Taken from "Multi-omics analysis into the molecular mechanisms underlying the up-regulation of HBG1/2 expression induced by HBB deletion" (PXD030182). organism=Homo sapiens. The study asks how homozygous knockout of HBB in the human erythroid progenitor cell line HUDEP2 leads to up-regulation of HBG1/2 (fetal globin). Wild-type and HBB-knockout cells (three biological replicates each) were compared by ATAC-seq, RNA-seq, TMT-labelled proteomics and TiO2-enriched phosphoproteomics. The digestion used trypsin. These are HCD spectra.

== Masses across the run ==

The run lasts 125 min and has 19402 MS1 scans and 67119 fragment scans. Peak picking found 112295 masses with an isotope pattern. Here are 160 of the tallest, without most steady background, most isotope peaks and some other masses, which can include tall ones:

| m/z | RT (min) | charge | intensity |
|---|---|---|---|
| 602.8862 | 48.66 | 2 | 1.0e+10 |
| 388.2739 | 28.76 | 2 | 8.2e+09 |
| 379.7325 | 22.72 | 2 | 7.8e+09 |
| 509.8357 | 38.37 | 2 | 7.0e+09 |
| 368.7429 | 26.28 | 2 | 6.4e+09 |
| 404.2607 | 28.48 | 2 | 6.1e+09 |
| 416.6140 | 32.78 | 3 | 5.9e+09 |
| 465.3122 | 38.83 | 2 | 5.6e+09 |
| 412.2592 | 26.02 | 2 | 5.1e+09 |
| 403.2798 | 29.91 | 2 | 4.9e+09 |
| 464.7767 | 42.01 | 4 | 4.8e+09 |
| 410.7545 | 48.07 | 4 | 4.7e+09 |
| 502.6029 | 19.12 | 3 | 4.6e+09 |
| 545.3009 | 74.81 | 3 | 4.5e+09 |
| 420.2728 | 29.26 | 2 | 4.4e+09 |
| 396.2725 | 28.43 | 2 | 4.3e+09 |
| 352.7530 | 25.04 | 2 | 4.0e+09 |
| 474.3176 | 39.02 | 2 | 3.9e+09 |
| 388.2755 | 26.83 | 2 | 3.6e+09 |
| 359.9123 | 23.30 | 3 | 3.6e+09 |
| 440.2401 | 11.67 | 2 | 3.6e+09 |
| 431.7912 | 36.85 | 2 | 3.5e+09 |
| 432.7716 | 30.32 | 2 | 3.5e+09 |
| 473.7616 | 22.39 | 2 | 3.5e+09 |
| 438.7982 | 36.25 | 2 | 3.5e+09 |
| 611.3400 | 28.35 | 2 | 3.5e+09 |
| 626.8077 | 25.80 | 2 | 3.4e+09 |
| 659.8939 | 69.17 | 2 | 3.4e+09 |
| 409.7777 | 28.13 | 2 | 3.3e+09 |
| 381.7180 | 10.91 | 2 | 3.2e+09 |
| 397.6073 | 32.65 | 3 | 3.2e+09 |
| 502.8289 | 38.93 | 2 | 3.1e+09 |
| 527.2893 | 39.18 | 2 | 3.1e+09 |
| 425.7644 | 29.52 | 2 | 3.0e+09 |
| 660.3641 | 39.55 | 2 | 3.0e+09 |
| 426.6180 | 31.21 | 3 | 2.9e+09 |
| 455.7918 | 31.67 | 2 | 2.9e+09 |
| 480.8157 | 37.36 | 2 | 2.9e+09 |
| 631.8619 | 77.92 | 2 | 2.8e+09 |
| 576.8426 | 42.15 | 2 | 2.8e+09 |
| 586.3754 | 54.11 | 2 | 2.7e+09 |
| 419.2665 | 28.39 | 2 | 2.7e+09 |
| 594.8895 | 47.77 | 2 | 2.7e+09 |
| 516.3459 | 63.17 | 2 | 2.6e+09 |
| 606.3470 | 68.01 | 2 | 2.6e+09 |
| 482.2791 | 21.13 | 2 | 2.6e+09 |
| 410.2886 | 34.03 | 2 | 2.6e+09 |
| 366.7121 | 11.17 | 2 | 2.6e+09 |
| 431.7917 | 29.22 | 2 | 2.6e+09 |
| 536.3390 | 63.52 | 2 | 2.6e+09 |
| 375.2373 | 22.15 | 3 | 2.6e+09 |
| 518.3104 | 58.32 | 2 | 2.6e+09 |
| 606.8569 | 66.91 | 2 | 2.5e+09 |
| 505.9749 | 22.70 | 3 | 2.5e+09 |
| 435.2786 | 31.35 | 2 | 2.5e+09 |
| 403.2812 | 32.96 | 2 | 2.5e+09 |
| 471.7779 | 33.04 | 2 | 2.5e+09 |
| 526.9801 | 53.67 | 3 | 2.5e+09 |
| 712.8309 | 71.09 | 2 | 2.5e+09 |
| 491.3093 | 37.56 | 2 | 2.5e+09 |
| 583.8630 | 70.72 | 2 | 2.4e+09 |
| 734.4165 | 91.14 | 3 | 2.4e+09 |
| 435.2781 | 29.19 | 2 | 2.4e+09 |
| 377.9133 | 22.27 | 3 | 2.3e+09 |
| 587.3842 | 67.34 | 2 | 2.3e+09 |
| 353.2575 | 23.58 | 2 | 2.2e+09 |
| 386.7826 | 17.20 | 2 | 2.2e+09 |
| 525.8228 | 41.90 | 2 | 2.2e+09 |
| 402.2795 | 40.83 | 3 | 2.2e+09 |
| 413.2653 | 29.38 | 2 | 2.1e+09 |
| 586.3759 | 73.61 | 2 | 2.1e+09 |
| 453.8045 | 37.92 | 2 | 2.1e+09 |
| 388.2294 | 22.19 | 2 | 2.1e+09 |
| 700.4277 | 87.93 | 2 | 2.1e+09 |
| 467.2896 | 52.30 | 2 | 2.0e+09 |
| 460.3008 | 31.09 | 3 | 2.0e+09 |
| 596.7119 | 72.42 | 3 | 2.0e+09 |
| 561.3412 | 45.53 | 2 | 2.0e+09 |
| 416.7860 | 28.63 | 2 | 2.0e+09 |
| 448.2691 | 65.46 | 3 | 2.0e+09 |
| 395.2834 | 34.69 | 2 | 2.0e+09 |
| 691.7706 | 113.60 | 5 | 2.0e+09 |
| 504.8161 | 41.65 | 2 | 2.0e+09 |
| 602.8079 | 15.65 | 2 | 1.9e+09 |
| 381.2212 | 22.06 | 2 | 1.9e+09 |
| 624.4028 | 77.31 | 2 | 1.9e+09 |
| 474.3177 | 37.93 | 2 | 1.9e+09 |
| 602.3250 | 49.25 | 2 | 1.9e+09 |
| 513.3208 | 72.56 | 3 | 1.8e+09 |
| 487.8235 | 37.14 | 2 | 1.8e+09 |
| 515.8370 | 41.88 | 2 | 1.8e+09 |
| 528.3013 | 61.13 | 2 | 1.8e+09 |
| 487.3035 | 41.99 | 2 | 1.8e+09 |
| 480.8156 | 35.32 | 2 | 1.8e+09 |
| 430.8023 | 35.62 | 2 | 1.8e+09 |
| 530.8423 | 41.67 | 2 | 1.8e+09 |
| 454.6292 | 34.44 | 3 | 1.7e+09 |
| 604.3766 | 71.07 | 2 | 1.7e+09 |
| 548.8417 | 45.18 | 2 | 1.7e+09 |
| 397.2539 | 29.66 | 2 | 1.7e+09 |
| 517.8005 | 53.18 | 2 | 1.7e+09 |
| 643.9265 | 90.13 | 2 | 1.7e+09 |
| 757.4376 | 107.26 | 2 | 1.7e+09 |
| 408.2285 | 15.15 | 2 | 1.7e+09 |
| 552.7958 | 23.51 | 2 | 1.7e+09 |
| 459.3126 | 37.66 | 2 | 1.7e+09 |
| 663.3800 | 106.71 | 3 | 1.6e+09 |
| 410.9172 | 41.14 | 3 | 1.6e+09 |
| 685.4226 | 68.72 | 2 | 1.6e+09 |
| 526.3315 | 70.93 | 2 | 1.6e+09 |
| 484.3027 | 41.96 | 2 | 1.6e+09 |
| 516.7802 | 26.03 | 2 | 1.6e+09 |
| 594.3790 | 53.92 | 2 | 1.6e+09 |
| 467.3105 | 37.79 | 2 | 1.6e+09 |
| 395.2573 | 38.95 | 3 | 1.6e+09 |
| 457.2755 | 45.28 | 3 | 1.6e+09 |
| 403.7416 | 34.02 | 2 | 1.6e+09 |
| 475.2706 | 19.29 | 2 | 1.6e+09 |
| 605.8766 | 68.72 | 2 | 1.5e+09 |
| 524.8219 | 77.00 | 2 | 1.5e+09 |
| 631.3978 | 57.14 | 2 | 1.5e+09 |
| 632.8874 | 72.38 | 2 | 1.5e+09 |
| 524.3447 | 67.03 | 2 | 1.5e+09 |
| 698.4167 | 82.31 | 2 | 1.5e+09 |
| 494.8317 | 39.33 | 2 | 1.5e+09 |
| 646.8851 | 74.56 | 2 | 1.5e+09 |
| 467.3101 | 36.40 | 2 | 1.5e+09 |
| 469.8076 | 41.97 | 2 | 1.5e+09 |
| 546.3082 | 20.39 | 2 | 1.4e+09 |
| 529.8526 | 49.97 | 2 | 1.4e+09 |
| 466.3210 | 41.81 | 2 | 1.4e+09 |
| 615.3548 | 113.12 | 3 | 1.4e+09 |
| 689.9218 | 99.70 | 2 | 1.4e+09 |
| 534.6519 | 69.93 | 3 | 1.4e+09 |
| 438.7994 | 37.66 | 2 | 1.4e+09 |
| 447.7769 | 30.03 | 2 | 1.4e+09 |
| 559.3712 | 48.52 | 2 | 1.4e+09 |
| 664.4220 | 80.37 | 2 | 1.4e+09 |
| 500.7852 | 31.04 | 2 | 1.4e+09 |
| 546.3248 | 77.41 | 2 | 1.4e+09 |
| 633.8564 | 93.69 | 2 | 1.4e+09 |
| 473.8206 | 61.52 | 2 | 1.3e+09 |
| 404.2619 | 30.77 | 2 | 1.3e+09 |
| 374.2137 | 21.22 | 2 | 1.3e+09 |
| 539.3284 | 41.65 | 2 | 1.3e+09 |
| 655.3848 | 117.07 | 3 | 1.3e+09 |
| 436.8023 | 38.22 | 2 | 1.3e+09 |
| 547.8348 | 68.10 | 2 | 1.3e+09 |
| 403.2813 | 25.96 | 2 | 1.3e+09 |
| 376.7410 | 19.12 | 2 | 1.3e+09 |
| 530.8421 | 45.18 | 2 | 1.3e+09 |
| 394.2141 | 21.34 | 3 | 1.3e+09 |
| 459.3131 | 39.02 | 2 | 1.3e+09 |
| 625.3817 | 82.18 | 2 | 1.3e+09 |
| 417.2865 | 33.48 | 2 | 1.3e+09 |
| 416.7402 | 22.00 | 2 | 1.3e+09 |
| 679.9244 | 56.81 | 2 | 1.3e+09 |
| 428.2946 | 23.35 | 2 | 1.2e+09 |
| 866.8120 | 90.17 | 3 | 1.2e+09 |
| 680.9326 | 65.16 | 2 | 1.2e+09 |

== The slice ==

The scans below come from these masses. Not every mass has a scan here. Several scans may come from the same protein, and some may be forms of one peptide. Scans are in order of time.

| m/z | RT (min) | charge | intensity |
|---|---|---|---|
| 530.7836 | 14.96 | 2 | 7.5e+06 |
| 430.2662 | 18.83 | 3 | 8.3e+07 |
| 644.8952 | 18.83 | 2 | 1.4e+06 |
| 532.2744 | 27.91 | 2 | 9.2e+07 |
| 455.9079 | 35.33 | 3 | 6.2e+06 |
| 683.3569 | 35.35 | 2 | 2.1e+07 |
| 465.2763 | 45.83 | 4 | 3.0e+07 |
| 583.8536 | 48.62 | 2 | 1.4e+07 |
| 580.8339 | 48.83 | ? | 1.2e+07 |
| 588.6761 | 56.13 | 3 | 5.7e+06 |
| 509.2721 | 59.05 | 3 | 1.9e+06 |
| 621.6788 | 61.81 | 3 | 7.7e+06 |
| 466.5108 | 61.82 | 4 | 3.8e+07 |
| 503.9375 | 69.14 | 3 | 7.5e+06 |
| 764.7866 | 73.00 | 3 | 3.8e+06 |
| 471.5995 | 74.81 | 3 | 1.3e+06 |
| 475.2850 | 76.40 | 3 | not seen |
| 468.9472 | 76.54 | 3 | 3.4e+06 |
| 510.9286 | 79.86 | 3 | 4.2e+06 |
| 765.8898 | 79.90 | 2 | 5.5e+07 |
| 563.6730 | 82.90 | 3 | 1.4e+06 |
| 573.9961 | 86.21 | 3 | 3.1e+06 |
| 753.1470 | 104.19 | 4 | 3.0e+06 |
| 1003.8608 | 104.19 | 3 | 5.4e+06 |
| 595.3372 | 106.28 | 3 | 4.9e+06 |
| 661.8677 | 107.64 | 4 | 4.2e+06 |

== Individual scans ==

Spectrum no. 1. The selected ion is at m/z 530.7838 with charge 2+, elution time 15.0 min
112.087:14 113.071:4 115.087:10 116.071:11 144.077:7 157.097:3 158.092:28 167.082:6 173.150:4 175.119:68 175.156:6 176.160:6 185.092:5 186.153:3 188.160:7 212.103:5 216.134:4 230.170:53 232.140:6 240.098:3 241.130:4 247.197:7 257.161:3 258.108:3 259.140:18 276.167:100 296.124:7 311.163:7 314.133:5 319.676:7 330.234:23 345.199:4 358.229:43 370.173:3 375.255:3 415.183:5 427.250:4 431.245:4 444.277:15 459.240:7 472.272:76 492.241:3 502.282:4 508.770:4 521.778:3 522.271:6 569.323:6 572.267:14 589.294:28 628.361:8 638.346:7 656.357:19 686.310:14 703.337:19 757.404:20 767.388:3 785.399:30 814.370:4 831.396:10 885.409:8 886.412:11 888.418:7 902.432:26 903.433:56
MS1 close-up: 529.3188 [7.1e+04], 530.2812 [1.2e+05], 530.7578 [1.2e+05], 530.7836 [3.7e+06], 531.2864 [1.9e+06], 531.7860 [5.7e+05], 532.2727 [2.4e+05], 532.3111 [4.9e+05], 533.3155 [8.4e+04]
Candidate: (tmt)-QNPSETR [very high]
Peak annotations:
m/z 112.087: immonium R-NH3
m/z 157.097: PS-CO internal
m/z 158.092: y_1-NH3
m/z 167.082: PS-H2O internal
m/z 175.119: y_1
m/z 185.092: PS internal
m/z 212.103: NP internal
m/z 230.170: intact tag
m/z 259.140: y_2-NH3
m/z 276.167: y_2
m/z 296.124: PSE-H2O internal
m/z 314.133: PSE internal
m/z 330.234: a_1
m/z 358.229: b_1
m/z 415.183: PSET internal
m/z 444.277: a_2
m/z 472.272: b_2
m/z 492.241: y_4
m/z 521.778: precursor-H2O(2+)
m/z 522.271: precursor-NH3(2+)
m/z 569.323: b_3
m/z 572.267: y_5-NH3
m/z 589.294: y_5
m/z 628.361: a_4
m/z 638.346: b_4-H2O
m/z 656.357: b_4
m/z 686.310: y_6-NH3
m/z 703.337: y_6
m/z 757.404: a_5
m/z 767.388: b_5-H2O
m/z 785.399: b_5

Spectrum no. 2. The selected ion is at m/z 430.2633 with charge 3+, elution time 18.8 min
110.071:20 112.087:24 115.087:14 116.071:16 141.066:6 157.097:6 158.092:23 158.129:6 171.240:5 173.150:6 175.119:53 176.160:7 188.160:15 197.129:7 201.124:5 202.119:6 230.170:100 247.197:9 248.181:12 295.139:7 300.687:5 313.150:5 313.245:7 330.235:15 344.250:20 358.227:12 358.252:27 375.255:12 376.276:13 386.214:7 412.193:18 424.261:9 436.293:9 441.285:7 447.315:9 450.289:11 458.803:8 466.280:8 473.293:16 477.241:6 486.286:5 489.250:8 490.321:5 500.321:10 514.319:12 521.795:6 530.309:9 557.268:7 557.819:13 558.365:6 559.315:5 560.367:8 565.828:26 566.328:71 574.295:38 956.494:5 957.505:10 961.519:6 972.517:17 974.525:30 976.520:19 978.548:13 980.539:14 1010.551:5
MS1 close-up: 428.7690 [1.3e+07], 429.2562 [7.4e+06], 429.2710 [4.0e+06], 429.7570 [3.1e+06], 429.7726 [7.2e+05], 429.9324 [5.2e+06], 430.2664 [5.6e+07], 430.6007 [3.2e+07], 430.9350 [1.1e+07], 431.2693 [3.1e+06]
Candidate: (tmt)-QK(tmt)PSQSR [high]
Peak annotations:
m/z 112.087: immonium R-NH3
m/z 158.092: y_1-NH3
m/z 175.119: y_1
m/z 230.170: intact tag
m/z 295.139: PSQ-H2O internal
m/z 313.150: PSQ internal
m/z 330.235: a_1
m/z 358.227: b_1
m/z 424.261: precursor-H2O(3+)
m/z 441.285: b_4-H2O(2+)
m/z 450.289: b_4(2+)
m/z 466.280: y_6(2+)
m/z 477.241: y_4
m/z 514.319: b_5(2+)
m/z 557.268: y_5-NH3
m/z 574.295: y_5

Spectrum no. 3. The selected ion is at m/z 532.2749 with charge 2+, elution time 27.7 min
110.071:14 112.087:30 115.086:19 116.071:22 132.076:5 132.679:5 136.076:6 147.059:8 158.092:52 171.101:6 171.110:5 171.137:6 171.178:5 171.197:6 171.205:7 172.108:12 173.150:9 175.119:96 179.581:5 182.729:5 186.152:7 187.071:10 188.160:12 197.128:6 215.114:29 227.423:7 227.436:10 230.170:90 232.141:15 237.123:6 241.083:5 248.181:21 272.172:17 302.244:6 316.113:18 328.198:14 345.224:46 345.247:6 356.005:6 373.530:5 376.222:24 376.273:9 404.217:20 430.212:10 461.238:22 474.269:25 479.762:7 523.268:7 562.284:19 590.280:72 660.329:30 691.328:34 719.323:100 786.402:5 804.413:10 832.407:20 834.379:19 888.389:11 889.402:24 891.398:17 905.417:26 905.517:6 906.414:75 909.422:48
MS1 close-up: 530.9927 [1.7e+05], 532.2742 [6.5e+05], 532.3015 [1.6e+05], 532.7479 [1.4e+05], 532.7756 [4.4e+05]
Candidate: [+229.1629]-C[+71.0371]GEELGR [high]
Peak annotations:
m/z 112.087: immonium R-NH3
m/z 158.092: y_1-NH3
m/z 175.119: y_1
m/z 187.071: GE internal
m/z 215.114: y_2-NH3
m/z 230.170: intact tag
m/z 232.141: y_2
m/z 316.113: GEE internal
m/z 328.198: y_3-NH3
m/z 345.224: y_3
m/z 376.222: a_1
m/z 404.217: b_1
m/z 461.238: b_2
m/z 474.269: y_4
m/z 523.268: precursor-H2O(2+)
m/z 562.284: a_3
m/z 590.280: b_3
m/z 660.329: y_6
m/z 691.328: a_4
m/z 719.323: b_4
m/z 804.413: a_5
m/z 832.407: b_5

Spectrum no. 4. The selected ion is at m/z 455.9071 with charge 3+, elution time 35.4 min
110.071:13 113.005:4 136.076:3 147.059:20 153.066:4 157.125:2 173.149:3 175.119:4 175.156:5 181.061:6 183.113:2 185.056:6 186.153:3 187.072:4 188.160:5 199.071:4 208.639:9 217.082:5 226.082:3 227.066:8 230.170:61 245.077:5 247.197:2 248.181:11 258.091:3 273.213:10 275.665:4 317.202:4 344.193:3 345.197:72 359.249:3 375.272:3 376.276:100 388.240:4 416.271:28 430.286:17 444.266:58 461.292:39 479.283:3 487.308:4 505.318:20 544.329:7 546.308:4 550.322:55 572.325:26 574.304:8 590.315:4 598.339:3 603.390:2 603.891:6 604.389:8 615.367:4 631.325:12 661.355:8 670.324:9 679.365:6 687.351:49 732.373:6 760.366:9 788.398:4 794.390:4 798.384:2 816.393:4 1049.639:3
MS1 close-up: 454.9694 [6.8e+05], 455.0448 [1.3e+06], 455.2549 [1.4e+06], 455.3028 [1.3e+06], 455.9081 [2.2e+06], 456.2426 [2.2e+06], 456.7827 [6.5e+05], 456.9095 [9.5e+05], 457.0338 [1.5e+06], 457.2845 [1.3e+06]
Candidate: [+229.1629]-DVQDEC[+71.0371]K[+229.1629] [high]
Peak annotations:
m/z 217.082: DE-CO internal
m/z 227.066: DE-H2O internal
m/z 230.170: intact tag
m/z 245.077: DE internal
m/z 275.665: y_2(2+)
m/z 317.202: a_1
m/z 345.197: b_1
m/z 359.249: y_1-NH3
m/z 376.276: y_1
m/z 416.271: a_2
m/z 444.266: b_2
m/z 544.329: a_3
m/z 550.322: y_2
m/z 572.325: b_3
m/z 661.355: y_3-H2O
m/z 670.324: b_4-NH3
m/z 679.365: y_3
m/z 687.351: b_4
m/z 788.398: a_5
m/z 794.390: y_4
m/z 798.384: b_5-H2O
m/z 816.393: b_5

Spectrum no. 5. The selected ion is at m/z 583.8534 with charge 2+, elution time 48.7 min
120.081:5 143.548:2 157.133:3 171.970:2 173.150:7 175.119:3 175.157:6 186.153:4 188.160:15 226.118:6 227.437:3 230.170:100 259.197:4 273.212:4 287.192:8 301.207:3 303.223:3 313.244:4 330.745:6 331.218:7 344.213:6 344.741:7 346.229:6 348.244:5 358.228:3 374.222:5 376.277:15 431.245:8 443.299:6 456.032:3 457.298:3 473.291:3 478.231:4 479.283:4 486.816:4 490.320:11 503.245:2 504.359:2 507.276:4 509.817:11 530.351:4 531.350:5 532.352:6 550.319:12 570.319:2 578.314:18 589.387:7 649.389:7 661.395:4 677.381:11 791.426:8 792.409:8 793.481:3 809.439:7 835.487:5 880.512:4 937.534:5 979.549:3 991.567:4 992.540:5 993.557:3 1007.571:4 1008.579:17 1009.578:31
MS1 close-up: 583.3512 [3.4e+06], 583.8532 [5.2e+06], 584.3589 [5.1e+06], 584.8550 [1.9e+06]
Candidate: (tmt)-GSGFVNK(tmt) [very high]
Peak annotations:
m/z 120.081: immonium F
m/z 230.170: intact tag
m/z 259.197: a_1
m/z 287.192: b_1
m/z 346.229: a_2
m/z 374.222: b_2
m/z 376.277: y_1
m/z 431.245: b_3
m/z 473.291: y_2-NH3
m/z 490.320: y_2
m/z 550.319: a_4
m/z 578.314: b_4
m/z 589.387: y_3
m/z 649.389: a_5
m/z 677.381: b_5
m/z 791.426: b_6
m/z 793.481: y_5
m/z 880.512: y_6

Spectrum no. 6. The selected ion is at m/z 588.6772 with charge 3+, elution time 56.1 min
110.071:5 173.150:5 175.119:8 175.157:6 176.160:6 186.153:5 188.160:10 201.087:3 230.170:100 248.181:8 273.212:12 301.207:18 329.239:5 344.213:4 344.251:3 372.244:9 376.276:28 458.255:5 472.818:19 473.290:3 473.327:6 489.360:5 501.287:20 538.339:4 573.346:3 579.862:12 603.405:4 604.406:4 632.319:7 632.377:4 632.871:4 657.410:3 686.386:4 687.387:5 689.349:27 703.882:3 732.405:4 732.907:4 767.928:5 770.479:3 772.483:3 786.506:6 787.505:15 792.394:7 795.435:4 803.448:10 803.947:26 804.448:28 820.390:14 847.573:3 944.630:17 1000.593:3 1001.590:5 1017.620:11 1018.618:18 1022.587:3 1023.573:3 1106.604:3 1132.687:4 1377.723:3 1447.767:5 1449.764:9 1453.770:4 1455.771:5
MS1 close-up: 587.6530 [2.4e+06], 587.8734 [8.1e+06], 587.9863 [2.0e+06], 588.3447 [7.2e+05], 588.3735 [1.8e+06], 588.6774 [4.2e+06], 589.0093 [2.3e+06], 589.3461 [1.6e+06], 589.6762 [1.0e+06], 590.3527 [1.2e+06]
Candidate: (tmt)-AAEMGMPNK(tmt)K(tmt) [very high]
Peak annotations:
m/z 230.170: intact tag
m/z 273.212: a_1
m/z 301.207: b_1
m/z 344.251: a_2
m/z 372.244: b_2
m/z 376.276: y_1
m/z 472.818: y_4(2+)
m/z 473.290: a_3
m/z 501.287: b_3
m/z 538.339: y_5(2+)
m/z 689.349: b_5
m/z 732.405: y_9(2+)
m/z 732.907: y_9(2+) isotope
m/z 792.394: a_6
m/z 820.390: b_6
m/z 847.573: y_3
m/z 944.630: y_4
m/z 1132.687: y_6

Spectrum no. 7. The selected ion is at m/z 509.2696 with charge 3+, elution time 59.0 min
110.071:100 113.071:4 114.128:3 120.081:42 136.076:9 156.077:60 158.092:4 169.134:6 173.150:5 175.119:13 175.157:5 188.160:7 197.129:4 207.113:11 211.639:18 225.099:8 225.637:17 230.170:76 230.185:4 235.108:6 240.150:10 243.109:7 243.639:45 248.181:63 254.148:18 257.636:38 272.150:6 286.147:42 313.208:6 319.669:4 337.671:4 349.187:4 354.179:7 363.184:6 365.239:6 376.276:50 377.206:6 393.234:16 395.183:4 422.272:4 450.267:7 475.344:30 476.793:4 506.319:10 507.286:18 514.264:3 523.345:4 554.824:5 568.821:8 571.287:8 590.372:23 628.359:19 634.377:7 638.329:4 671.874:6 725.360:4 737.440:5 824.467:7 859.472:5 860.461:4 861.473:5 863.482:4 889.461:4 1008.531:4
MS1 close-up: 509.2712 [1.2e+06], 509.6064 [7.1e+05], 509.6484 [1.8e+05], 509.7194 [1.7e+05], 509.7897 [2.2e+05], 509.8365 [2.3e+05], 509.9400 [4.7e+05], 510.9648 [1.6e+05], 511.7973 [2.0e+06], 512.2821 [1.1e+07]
Candidate: (tmt)-M(ox)HGMSFDVK(tmt) [very high]
Peak annotations:
m/z 110.071: immonium H
m/z 120.081: immonium F
m/z 230.170: intact tag
m/z 257.636: b_2(2+)
m/z 286.147: b_3(2+)
m/z 376.276: y_1
m/z 377.206: b_1
m/z 395.183: b_5(2+)
m/z 450.267: b_2-CH4SO
m/z 475.344: y_2
m/z 507.286: b_3-CH4SO
m/z 514.264: b_2
m/z 571.287: b_3
m/z 590.372: y_3
m/z 638.329: b_4-CH4SO
m/z 725.360: b_5-CH4SO
m/z 737.440: y_4
m/z 824.467: y_5

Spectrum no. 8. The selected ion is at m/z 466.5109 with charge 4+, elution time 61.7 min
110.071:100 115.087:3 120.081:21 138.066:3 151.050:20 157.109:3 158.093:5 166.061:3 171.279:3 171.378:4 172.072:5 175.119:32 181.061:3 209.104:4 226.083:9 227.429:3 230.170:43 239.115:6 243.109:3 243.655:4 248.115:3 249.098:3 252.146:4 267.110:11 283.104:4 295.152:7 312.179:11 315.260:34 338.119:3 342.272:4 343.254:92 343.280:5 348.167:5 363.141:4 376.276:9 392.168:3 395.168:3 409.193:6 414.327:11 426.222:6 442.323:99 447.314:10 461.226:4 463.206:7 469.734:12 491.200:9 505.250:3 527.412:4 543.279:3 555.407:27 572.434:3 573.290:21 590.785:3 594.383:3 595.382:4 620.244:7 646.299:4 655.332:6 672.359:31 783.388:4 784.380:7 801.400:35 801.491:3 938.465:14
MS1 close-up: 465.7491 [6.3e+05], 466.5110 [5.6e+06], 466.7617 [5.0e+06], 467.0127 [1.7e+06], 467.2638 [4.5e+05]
Candidate: (tmt)-IVLQNGAHEVFNHR [very high]
Peak annotations:
m/z 110.071: immonium H
m/z 120.081: immonium F
m/z 157.109: y_1-H2O
m/z 158.093: y_1-NH3
m/z 172.072: NG internal
m/z 175.119: y_1
m/z 209.104: AH internal
m/z 230.170: intact tag
m/z 239.115: HE-CO internal
m/z 243.109: QN internal
m/z 249.098: HE-H2O internal
m/z 267.110: HE internal
m/z 295.152: y_2-NH3
m/z 312.179: y_2
m/z 315.260: a_1
m/z 343.254: b_1
m/z 395.168: GAHE internal
m/z 409.193: y_3-NH3
m/z 414.327: a_2
m/z 426.222: y_3
m/z 442.323: b_2
m/z 469.734: y_7(2+)
m/z 505.250: y_8(2+)
m/z 527.412: a_3
m/z 555.407: b_3
m/z 573.290: y_4
m/z 590.785: y_10(2+)
m/z 646.299: y_11-NH3(2+)
m/z 655.332: y_5-NH3
m/z 672.359: y_5
m/z 783.388: y_6-H2O
m/z 784.380: y_6-NH3
m/z 801.400: y_6
m/z 938.465: y_7

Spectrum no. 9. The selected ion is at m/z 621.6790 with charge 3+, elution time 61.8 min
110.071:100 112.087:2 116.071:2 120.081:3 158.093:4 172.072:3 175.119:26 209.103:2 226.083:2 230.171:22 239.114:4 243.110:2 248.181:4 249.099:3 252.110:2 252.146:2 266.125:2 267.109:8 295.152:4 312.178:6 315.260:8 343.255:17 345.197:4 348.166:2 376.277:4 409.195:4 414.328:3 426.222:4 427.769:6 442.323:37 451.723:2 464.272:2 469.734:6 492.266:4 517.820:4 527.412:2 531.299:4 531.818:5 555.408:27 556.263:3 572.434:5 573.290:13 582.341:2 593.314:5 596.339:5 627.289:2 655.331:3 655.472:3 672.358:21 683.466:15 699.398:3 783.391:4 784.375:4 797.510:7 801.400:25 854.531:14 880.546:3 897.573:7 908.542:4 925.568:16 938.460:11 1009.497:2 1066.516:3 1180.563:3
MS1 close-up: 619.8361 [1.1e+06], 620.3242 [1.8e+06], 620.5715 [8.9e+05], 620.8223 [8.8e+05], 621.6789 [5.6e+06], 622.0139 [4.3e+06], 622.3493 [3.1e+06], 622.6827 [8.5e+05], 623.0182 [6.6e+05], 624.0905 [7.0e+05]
The same neutral mass as scan 8, in a different charge state and at about the same time. The peaks in common include scan 8's y_1, y_2, y_3, y_4, y_5, y_6, y_7 and y_7(2+).
Candidate: (tmt)-IVLQNGAHEVFNHR [very high]
Peak annotations:
m/z 110.071: immonium H
m/z 112.087: immonium R-NH3
m/z 120.081: immonium F
m/z 158.093: y_1-NH3
m/z 172.072: NG internal
m/z 175.119: y_1
m/z 209.103: AH internal
m/z 230.171: intact tag
m/z 239.114: HE-CO internal
m/z 243.110: QN internal
m/z 249.099: HE-H2O internal
m/z 252.110: NH internal
m/z 266.125: GAH internal
m/z 267.109: HE internal
m/z 295.152: y_2-NH3
m/z 312.178: y_2
m/z 315.260: a_1
m/z 343.255: b_1
m/z 409.195: y_3-NH3
m/z 414.328: a_2
m/z 426.222: y_3
m/z 442.323: b_2
m/z 469.734: y_7(2+)
m/z 527.412: a_3
m/z 531.818: b_8(2+)
m/z 555.408: b_3
m/z 556.263: y_4-NH3
m/z 573.290: y_4
m/z 596.339: b_9(2+)
m/z 655.331: y_5-NH3
m/z 655.472: a_4
m/z 672.358: y_5
m/z 683.466: b_4
m/z 783.391: y_6-H2O
m/z 784.375: y_6-NH3
m/z 797.510: b_5
m/z 801.400: y_6
m/z 854.531: b_6
m/z 897.573: a_7
m/z 908.542: b_7-NH3
m/z 925.568: b_7
m/z 938.460: y_7
m/z 1009.497: y_8
m/z 1066.516: y_9
m/z 1180.563: y_10

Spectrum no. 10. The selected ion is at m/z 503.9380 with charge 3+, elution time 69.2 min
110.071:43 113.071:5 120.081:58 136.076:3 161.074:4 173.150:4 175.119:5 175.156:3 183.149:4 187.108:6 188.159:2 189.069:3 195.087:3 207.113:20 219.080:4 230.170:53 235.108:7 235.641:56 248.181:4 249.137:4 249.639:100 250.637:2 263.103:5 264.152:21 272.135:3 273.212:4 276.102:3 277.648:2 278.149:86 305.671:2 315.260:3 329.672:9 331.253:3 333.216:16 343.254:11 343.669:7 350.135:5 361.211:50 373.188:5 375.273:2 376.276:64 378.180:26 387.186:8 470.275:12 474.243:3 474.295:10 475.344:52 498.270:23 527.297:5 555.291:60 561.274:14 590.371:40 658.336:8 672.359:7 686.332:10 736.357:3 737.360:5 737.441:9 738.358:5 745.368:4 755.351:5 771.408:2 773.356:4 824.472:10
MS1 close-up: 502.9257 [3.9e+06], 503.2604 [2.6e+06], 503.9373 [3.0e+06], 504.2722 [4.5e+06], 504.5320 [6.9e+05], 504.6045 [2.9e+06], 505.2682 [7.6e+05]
Against scan 7, this peptide measures about 15.99 Da lighter. The peaks in common include that scan's y_1, y_2, y_3, y_4 and y_5. Moved by the same mass, divided by the ion's charge: scan 7's b_1 to 361.211, b_2 to 498.270, b_2(2+) to 249.639, b_3 to 555.291, b_3(2+) to 278.149.
Candidate: (tmt)-MHGMSFDVK(tmt) [very high]
Peak annotations:
m/z 110.071: immonium H
m/z 120.081: immonium F
m/z 161.074: GM-CO internal
m/z 189.069: GM internal
m/z 195.087: HG internal
m/z 207.113: SF-CO internal
m/z 219.080: MS internal
m/z 230.170: intact tag
m/z 235.108: SF internal
m/z 249.639: b_2(2+)
m/z 263.103: FD internal
m/z 276.102: GMS internal
m/z 278.149: b_3(2+)
m/z 333.216: a_1
m/z 343.669: b_4(2+)
m/z 350.135: SFD internal
m/z 361.211: b_1
m/z 376.276: y_1
m/z 378.180: b_5-H2O(2+)
m/z 387.186: b_5(2+)
m/z 470.275: a_2
m/z 475.344: y_2
m/z 498.270: b_2
m/z 527.297: a_3
m/z 555.291: b_3
m/z 590.371: y_3
m/z 658.336: a_4
m/z 686.332: b_4
m/z 737.441: y_4
m/z 755.351: b_5-H2O
m/z 824.472: y_5
Likely interfering peptide: (tmt)-LMM(ox)DPLSGQNR (3+), giving y_1 175.119, y_4 474.243, b_2 474.295, y_5 561.274, b_4 736.357, y_7 771.408

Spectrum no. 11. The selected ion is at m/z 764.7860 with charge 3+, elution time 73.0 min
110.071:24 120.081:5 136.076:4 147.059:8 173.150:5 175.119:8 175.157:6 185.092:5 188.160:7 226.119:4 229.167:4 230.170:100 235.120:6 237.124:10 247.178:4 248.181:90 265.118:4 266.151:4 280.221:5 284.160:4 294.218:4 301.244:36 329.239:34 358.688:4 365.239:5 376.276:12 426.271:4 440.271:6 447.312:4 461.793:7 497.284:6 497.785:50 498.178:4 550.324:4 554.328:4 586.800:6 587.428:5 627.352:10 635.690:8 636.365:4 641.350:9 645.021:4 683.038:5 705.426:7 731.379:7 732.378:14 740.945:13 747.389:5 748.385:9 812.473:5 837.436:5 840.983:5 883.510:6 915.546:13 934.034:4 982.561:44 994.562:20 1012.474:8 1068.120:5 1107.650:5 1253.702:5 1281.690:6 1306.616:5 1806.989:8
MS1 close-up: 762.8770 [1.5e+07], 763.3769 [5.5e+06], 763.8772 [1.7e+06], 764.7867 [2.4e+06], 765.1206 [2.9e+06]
Candidate: (tmt)-VPSVAEAPQLRPAGTAAAK(tmt) [high]
Peak annotations:
m/z 226.119: PAG internal
m/z 230.170: intact tag
m/z 266.151: PSV-H2O internal
m/z 284.160: PSV internal
m/z 301.244: a_1
m/z 329.239: b_1
m/z 376.276: y_1
m/z 447.312: y_2
m/z 705.426: y_12(2+)
m/z 740.945: y_13(2+)
m/z 812.473: b_6
m/z 840.983: y_15(2+)
m/z 883.510: b_7
m/z 915.546: y_8
m/z 934.034: y_17(2+)
m/z 982.561: y_18(2+)

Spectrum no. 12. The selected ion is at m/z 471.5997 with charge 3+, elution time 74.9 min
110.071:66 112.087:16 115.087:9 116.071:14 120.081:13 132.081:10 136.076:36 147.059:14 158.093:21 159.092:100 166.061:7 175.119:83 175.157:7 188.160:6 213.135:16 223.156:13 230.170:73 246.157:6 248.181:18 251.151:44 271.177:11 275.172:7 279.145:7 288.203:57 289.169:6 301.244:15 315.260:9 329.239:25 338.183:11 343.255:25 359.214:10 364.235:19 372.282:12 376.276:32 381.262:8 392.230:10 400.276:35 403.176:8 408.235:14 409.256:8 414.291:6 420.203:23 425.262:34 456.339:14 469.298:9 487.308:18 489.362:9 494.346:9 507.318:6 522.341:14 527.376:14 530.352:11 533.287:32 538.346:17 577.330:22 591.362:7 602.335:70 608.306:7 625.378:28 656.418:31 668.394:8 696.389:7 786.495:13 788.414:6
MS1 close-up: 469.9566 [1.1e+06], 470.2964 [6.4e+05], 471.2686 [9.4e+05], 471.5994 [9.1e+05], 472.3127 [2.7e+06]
Candidate: (tmt)-VASDWSIHLR [very high]
Peak annotations:
m/z 110.071: immonium H
m/z 112.087: immonium R-NH3
m/z 158.093: y_1-NH3
m/z 159.092: immonium W
m/z 175.119: y_1
m/z 213.135: y_3(2+)
m/z 223.156: IH-CO internal
m/z 230.170: intact tag
m/z 251.151: IH internal
m/z 271.177: y_2-NH3
m/z 288.203: y_2
m/z 301.244: a_1
m/z 329.239: b_1
m/z 338.183: SIH internal
m/z 364.235: IHL internal
m/z 372.282: a_2
m/z 400.276: b_2
m/z 408.235: y_3-NH3
m/z 425.262: y_3
m/z 469.298: b_3-H2O
m/z 487.308: b_3
m/z 538.346: y_4
m/z 602.335: b_4
m/z 625.378: y_5
m/z 788.414: b_5

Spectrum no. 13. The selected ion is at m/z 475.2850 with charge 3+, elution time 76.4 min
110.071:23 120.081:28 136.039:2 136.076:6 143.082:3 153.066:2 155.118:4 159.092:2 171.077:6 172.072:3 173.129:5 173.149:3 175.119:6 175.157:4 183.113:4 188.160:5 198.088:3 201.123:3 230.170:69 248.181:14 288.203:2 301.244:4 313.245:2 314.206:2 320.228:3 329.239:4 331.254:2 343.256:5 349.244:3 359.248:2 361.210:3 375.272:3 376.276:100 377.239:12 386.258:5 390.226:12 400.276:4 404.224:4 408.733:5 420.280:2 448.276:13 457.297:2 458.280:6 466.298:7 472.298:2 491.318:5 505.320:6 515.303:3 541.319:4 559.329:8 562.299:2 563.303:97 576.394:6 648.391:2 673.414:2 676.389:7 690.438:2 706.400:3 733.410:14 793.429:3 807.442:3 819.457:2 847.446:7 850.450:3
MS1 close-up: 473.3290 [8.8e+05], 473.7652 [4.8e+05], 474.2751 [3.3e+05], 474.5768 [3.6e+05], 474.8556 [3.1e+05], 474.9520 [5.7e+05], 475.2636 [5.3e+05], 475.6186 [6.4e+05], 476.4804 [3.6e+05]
Candidate: (tmt)-FADIGNTVK(tmt) picked at isotope +1 [very high]
Peak annotations:
m/z 120.081: immonium F
m/z 172.072: GN internal
m/z 173.129: TV-CO internal
m/z 183.113: TV-H2O internal
m/z 201.123: TV internal
m/z 230.170: intact tag
m/z 349.244: a_1
m/z 359.248: y_1-NH3
m/z 376.276: y_1
m/z 377.239: b_1
m/z 420.280: a_2
m/z 448.276: b_2
m/z 563.303: b_3
m/z 576.394: y_3
m/z 648.391: a_4
m/z 673.414: y_4-NH3
m/z 676.389: b_4
m/z 690.438: y_4
m/z 733.410: b_5
m/z 819.457: a_6
m/z 847.446: b_6

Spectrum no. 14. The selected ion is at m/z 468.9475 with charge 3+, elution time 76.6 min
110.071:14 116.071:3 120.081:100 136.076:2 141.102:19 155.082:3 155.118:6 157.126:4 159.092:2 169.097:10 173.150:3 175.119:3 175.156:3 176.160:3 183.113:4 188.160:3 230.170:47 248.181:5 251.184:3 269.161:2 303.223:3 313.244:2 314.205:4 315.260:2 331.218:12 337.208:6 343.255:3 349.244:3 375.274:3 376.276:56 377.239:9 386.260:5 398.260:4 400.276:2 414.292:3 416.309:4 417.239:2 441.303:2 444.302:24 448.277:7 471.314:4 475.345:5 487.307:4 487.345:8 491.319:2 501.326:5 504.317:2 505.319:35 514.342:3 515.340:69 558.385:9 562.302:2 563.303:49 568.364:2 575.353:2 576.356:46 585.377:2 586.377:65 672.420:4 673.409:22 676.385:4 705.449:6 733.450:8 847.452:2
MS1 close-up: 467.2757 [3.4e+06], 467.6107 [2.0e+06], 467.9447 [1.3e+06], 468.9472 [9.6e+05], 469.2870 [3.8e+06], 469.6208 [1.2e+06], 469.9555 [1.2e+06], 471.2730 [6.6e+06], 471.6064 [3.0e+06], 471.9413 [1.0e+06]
Candidate: (tmt)-FADIGNT(-h2o)VK(tmt) [high]
Peak annotations:
m/z 120.081: immonium F
m/z 230.170: intact tag
m/z 349.244: a_1
m/z 376.276: y_1
m/z 377.239: b_1
m/z 448.277: b_2
m/z 475.345: y_2
m/z 558.385: y_3
m/z 563.303: b_3
m/z 672.420: y_4
m/z 676.385: b_4
m/z 847.452: b_6

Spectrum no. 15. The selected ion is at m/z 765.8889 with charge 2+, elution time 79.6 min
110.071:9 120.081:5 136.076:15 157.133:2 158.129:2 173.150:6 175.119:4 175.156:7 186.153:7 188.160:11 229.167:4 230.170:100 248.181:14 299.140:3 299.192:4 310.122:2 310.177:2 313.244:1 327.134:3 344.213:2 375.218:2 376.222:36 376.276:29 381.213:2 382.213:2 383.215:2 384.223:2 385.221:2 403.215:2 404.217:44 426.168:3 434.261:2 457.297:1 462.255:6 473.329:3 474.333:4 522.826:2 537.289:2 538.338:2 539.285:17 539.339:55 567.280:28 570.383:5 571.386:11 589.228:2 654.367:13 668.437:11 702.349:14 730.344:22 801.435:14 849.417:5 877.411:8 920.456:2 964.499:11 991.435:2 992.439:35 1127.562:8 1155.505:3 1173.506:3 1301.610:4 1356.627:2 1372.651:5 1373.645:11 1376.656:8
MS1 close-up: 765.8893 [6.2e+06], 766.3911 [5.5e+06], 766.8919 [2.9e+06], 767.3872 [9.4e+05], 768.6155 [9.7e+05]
Candidate: [+229.1629]-C[+71.0371]YYFDYK[+229.1629] [high]
Peak annotations:
m/z 120.081: immonium F
m/z 136.076: immonium Y
m/z 230.170: intact tag
m/z 299.140: YY-CO internal
m/z 327.134: YY internal
m/z 376.222: a_1
m/z 376.276: y_1
m/z 404.217: b_1
m/z 426.168: YFD internal
m/z 539.285: a_2
m/z 539.339: y_2
m/z 567.280: b_2
m/z 589.228: YYFD internal
m/z 654.367: y_3
m/z 702.349: a_3
m/z 730.344: b_3
m/z 801.435: y_4
m/z 849.417: a_4
m/z 877.411: b_4
m/z 964.499: y_5
m/z 992.439: b_5
m/z 1127.562: y_6
m/z 1155.505: b_6

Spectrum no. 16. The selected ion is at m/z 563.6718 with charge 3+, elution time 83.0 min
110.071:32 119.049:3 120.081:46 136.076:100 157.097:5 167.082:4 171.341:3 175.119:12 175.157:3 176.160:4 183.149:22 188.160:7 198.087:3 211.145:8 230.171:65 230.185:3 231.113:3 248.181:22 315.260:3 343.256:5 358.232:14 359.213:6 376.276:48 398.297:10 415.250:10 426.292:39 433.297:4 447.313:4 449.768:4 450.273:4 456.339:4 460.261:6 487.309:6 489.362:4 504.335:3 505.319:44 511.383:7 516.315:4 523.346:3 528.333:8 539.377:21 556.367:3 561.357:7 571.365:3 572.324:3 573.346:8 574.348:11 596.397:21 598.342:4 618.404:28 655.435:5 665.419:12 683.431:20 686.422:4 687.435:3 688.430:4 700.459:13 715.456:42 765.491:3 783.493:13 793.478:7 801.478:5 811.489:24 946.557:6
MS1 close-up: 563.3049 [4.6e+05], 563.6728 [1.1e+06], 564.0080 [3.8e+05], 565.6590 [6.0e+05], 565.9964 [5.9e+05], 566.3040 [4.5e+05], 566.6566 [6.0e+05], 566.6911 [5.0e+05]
Candidate: (tmt)-PVIGSQYPLEK(tmt) [very high]
Peak annotations:
m/z 136.076: immonium Y
m/z 183.149: PL-CO internal
m/z 211.145: PL internal
m/z 230.171: intact tag
m/z 358.232: y_4(2+)
m/z 376.276: y_1
m/z 398.297: a_2
m/z 426.292: b_2
m/z 487.309: y_2-H2O
m/z 505.319: y_2
m/z 511.383: a_3
m/z 539.377: b_3
m/z 596.397: b_4
m/z 618.404: y_3
m/z 655.435: a_5
m/z 665.419: b_5-H2O
m/z 683.431: b_5
m/z 715.456: y_4
m/z 783.493: a_6
m/z 793.478: b_6-H2O
m/z 811.489: b_6

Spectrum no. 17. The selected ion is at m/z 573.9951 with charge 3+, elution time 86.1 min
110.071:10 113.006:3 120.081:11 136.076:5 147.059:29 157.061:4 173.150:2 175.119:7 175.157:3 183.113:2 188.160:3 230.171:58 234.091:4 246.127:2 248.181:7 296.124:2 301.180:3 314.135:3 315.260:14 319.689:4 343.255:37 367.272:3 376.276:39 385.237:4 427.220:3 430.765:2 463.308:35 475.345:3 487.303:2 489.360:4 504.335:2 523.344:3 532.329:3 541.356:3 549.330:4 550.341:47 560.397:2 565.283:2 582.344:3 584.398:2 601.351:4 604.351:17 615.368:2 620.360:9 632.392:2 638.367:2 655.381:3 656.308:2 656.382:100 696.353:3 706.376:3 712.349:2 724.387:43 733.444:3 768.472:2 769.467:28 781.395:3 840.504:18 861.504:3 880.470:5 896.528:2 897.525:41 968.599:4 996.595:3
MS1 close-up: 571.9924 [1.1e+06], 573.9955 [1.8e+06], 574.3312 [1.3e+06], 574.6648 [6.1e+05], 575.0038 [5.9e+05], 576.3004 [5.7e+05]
Candidate: [+229.1629]-LPTDLAGVC[+71.0371]SSK[+229.1629] [high]
Peak annotations:
m/z 230.171: intact tag
m/z 296.124: PTD-H2O internal
m/z 314.135: PTD internal
m/z 315.260: a_1
m/z 343.255: b_1
m/z 376.276: y_1
m/z 427.220: PTDL internal
m/z 463.308: y_2
m/z 523.344: b_3-H2O
m/z 532.329: y_3-H2O
m/z 541.356: b_3
m/z 550.341: y_3
m/z 638.367: b_4-H2O
m/z 656.382: b_4
m/z 706.376: y_4-H2O
m/z 724.387: y_4
m/z 769.467: b_5
m/z 840.504: b_6
m/z 880.470: y_6
m/z 897.525: b_7
m/z 968.599: a_8
m/z 996.595: b_8

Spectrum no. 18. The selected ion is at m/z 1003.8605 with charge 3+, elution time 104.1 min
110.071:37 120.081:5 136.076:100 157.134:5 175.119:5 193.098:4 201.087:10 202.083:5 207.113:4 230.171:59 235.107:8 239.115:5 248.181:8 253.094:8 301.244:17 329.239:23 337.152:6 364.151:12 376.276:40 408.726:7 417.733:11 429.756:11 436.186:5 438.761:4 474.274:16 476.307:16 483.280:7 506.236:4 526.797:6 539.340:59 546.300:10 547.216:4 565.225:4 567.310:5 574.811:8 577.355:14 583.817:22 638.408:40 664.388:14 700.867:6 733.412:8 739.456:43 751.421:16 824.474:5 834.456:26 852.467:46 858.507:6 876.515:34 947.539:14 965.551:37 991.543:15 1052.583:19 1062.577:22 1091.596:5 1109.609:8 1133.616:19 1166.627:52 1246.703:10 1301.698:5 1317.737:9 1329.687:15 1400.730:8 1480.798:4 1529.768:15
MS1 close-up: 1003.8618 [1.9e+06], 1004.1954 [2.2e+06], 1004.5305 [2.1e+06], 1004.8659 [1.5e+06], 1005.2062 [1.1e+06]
Candidate: (tmt)-VFTSSTISGGYAEYALAADHTVYK(tmt) [very high]
Peak annotations:
m/z 110.071: immonium H
m/z 120.081: immonium F
m/z 136.076: immonium Y
m/z 201.087: AE internal
m/z 202.083: SGG internal
m/z 207.113: YA-CO internal
m/z 230.171: intact tag
m/z 235.107: YA internal
m/z 239.115: HT internal
m/z 253.094: DH internal
m/z 301.244: a_1
m/z 329.239: b_1
m/z 364.151: YAE internal
m/z 376.276: y_1
m/z 429.756: y_5-H2O(2+)
m/z 438.761: y_5(2+)
m/z 476.307: b_2
m/z 539.340: y_2
m/z 567.310: y_8(2+)
m/z 577.355: b_3
m/z 638.408: y_3
m/z 664.388: b_4
m/z 733.412: b_5-H2O
m/z 739.456: y_4
m/z 751.421: b_5
m/z 824.474: a_6
m/z 834.456: b_6-H2O
m/z 852.467: b_6
m/z 858.507: y_5-H2O
m/z 876.515: y_5
m/z 947.539: b_7-H2O
m/z 965.551: b_7
m/z 991.543: y_6
m/z 1052.583: b_8
m/z 1062.577: y_7
m/z 1091.596: b_9-H2O
m/z 1109.609: b_9
m/z 1133.616: y_8
m/z 1166.627: b_10
m/z 1246.703: y_9
m/z 1301.698: a_11
m/z 1317.737: y_10
m/z 1329.687: b_11
m/z 1400.730: b_12
m/z 1480.798: y_11
m/z 1529.768: b_13

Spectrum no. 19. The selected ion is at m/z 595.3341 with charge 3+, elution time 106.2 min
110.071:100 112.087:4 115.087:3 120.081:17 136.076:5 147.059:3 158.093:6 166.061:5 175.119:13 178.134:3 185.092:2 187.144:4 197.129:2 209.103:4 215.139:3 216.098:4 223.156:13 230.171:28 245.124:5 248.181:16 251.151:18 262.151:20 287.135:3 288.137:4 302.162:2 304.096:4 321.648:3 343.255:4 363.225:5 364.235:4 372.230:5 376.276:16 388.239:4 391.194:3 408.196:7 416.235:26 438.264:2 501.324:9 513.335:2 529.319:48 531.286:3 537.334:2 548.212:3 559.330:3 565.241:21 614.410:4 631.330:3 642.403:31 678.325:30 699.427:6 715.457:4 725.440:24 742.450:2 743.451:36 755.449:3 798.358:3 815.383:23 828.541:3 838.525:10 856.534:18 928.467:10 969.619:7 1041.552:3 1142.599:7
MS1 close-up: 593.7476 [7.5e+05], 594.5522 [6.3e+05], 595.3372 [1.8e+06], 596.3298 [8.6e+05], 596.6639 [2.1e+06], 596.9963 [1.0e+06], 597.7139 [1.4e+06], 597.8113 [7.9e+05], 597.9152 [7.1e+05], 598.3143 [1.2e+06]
Candidate: [+229.1629]-GELITLLHLC[+71.0371]ESR [high]
Peak annotations:
m/z 110.071: immonium H
m/z 112.087: immonium R-NH3
m/z 158.093: y_1-NH3
m/z 175.119: y_1
m/z 187.144: IT-CO internal
m/z 197.129: IT-H2O internal
m/z 215.139: IT internal
m/z 223.156: LH-CO internal
m/z 230.171: intact tag
m/z 245.124: y_2-NH3
m/z 251.151: LH internal
m/z 262.151: y_2
m/z 288.137: LC[+71.0371] internal
m/z 304.096: C[+71.0371]E internal
m/z 364.235: LLH internal
m/z 388.239: a_2
m/z 391.194: y_3
m/z 408.196: y_6(2+)
m/z 416.235: b_2
m/z 501.324: a_3
m/z 529.319: b_3
m/z 548.212: y_4-NH3
m/z 565.241: y_4
m/z 614.410: a_4
m/z 642.403: b_4
m/z 678.325: y_5
m/z 715.457: a_5
m/z 725.440: b_5-H2O
m/z 743.451: b_5
m/z 798.358: y_6-NH3
m/z 815.383: y_6
m/z 828.541: a_6
m/z 838.525: b_6-H2O
m/z 856.534: b_6
m/z 928.467: y_7
m/z 969.619: b_7
m/z 1041.552: y_8
m/z 1142.599: y_9

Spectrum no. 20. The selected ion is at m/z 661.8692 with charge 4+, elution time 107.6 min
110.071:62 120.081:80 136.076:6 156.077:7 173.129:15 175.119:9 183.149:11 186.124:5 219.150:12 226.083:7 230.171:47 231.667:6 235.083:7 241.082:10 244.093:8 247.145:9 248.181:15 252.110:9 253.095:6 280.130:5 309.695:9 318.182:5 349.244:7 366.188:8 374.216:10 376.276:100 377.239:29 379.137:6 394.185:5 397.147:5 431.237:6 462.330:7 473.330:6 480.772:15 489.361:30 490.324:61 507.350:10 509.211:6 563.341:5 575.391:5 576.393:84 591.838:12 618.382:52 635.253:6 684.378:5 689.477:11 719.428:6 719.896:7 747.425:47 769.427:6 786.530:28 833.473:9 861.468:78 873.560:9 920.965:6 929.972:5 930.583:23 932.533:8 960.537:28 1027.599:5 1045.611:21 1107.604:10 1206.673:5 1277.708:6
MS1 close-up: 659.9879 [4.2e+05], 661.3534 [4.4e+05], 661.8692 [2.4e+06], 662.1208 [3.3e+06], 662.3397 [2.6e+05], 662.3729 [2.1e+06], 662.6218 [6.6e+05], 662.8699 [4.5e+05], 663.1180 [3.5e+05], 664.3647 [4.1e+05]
Candidate: (tmt)-FIQENVFVAANHN(deam)GSPLSIK(tmt) [very high]
Peak annotations:
m/z 110.071: immonium H
m/z 120.081: immonium F
m/z 219.150: VF-CO internal
m/z 226.083: EN-H2O internal
m/z 230.171: intact tag
m/z 244.093: EN internal
m/z 247.145: VF internal
m/z 252.110: NH internal
m/z 253.095: HN(deam) internal
m/z 318.182: FVA internal
m/z 349.244: a_1
m/z 376.276: y_1
m/z 377.239: b_1
m/z 394.185: AANH internal
m/z 397.147: HN(deam)GS internal
m/z 462.330: a_2
m/z 489.361: y_2
m/z 490.324: b_2
m/z 576.393: y_3
m/z 591.838: y_9(2+)
m/z 618.382: b_3
m/z 684.378: y_11(2+)
m/z 689.477: y_4
m/z 719.428: a_4
m/z 719.896: y_12(2+)
m/z 747.425: b_4
m/z 769.427: y_13(2+)
m/z 786.530: y_5
m/z 833.473: a_5
m/z 861.468: b_5
m/z 873.560: y_6
m/z 920.965: b_15-H2O(2+)
m/z 929.972: b_15(2+)
m/z 930.583: y_7
m/z 960.537: b_6
m/z 1027.599: y_8-H2O
m/z 1045.611: y_8
m/z 1107.604: b_7
m/z 1206.673: b_8
m/z 1277.708: b_9

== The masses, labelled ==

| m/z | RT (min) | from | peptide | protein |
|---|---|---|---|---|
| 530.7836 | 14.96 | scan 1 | (tmt)-QNPSETR | CCP110 |
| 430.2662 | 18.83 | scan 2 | (tmt)-QK(tmt)PSQSR | CCP110 |
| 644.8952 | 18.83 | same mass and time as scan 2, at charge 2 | (tmt)-QK(tmt)PSQSR | CCP110 |
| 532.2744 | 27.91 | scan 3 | [+229.1629]-C[+71.0371]GEELGR | PSMD8 |
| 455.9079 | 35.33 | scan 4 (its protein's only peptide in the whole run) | [+229.1629]-DVQDEC[+71.0371]K[+229.1629] | FAHD1 (rests on one peptide) |
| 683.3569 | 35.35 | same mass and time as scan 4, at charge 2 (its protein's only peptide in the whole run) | [+229.1629]-DVQDEC[+71.0371]K[+229.1629] | FAHD1 (rests on one peptide) |
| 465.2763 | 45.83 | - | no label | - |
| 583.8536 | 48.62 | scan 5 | (tmt)-GSGFVNK(tmt) | CCP110 |
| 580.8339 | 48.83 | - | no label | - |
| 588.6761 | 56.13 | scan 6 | (tmt)-AAEMGMPNK(tmt)K(tmt) | CCP110 |
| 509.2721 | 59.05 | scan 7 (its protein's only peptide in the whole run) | (tmt)-M(ox)HGMSFDVK(tmt) | ERCC5 (rests on one peptide) |
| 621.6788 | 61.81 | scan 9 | (tmt)-IVLQNGAHEVFNHR | CRYZ |
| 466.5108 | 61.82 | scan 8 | (tmt)-IVLQNGAHEVFNHR | CRYZ |
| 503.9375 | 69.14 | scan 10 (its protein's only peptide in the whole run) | (tmt)-MHGMSFDVK(tmt) | ERCC5 (rests on one peptide) |
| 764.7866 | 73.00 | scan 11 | (tmt)-VPSVAEAPQLRPAGTAAAK(tmt) | KANK2 |
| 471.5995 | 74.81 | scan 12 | (tmt)-VASDWSIHLR | GANAB |
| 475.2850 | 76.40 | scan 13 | (tmt)-FADIGNTVK(tmt) picked at isotope +1 | UMPS |
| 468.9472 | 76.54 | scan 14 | (tmt)-FADIGNT(-h2o)VK(tmt) | UMPS |
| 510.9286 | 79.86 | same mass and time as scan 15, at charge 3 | [+229.1629]-C[+71.0371]YYFDYK[+229.1629] | PSMD8 |
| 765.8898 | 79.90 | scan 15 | [+229.1629]-C[+71.0371]YYFDYK[+229.1629] | PSMD8 |
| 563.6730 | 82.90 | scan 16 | (tmt)-PVIGSQYPLEK(tmt) | CRYZ |
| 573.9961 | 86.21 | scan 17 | [+229.1629]-LPTDLAGVC[+71.0371]SSK[+229.1629] | CCP110 |
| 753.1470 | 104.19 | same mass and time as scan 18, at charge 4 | (tmt)-VFTSSTISGGYAEYALAADHTVYK(tmt) | CRYZ |
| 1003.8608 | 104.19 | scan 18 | (tmt)-VFTSSTISGGYAEYALAADHTVYK(tmt) | CRYZ |
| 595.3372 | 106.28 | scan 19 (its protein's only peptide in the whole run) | [+229.1629]-GELITLLHLC[+71.0371]ESR | PTCD2 (rests on one peptide) |
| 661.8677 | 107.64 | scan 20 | (tmt)-FIQENVFVAANHN(deam)GSPLSIK(tmt) | UMPS |

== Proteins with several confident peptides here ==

- Scans 1, 2, 5, 6 and 17: 5 peptides of Centriolar coiled-coil protein of 110 kDa (CCP110, O43303). These scans cover residues 428-439, 624-630, 927-936, 941-947 and 981-987 of its 1012 residues.
- Scans 3 and 15: 2 peptides of 26S proteasome non-ATPase regulatory subunit 8 (PSMD8, P48556). These scans cover residues 112-118 and 173-179 of its 350 residues.
- Scans 8, 9, 16 and 18: 3 peptides of Quinone oxidoreductase (CRYZ, Q08257). These scans cover residues 93-116, 188-201 and 297-307 of its 329 residues.
- Scans 13, 14 and 20: 2 peptides of Uridine 5'-monophosphate synthase (UMPS, P11172). These scans cover residues 200-219 and 315-323 of its 480 residues.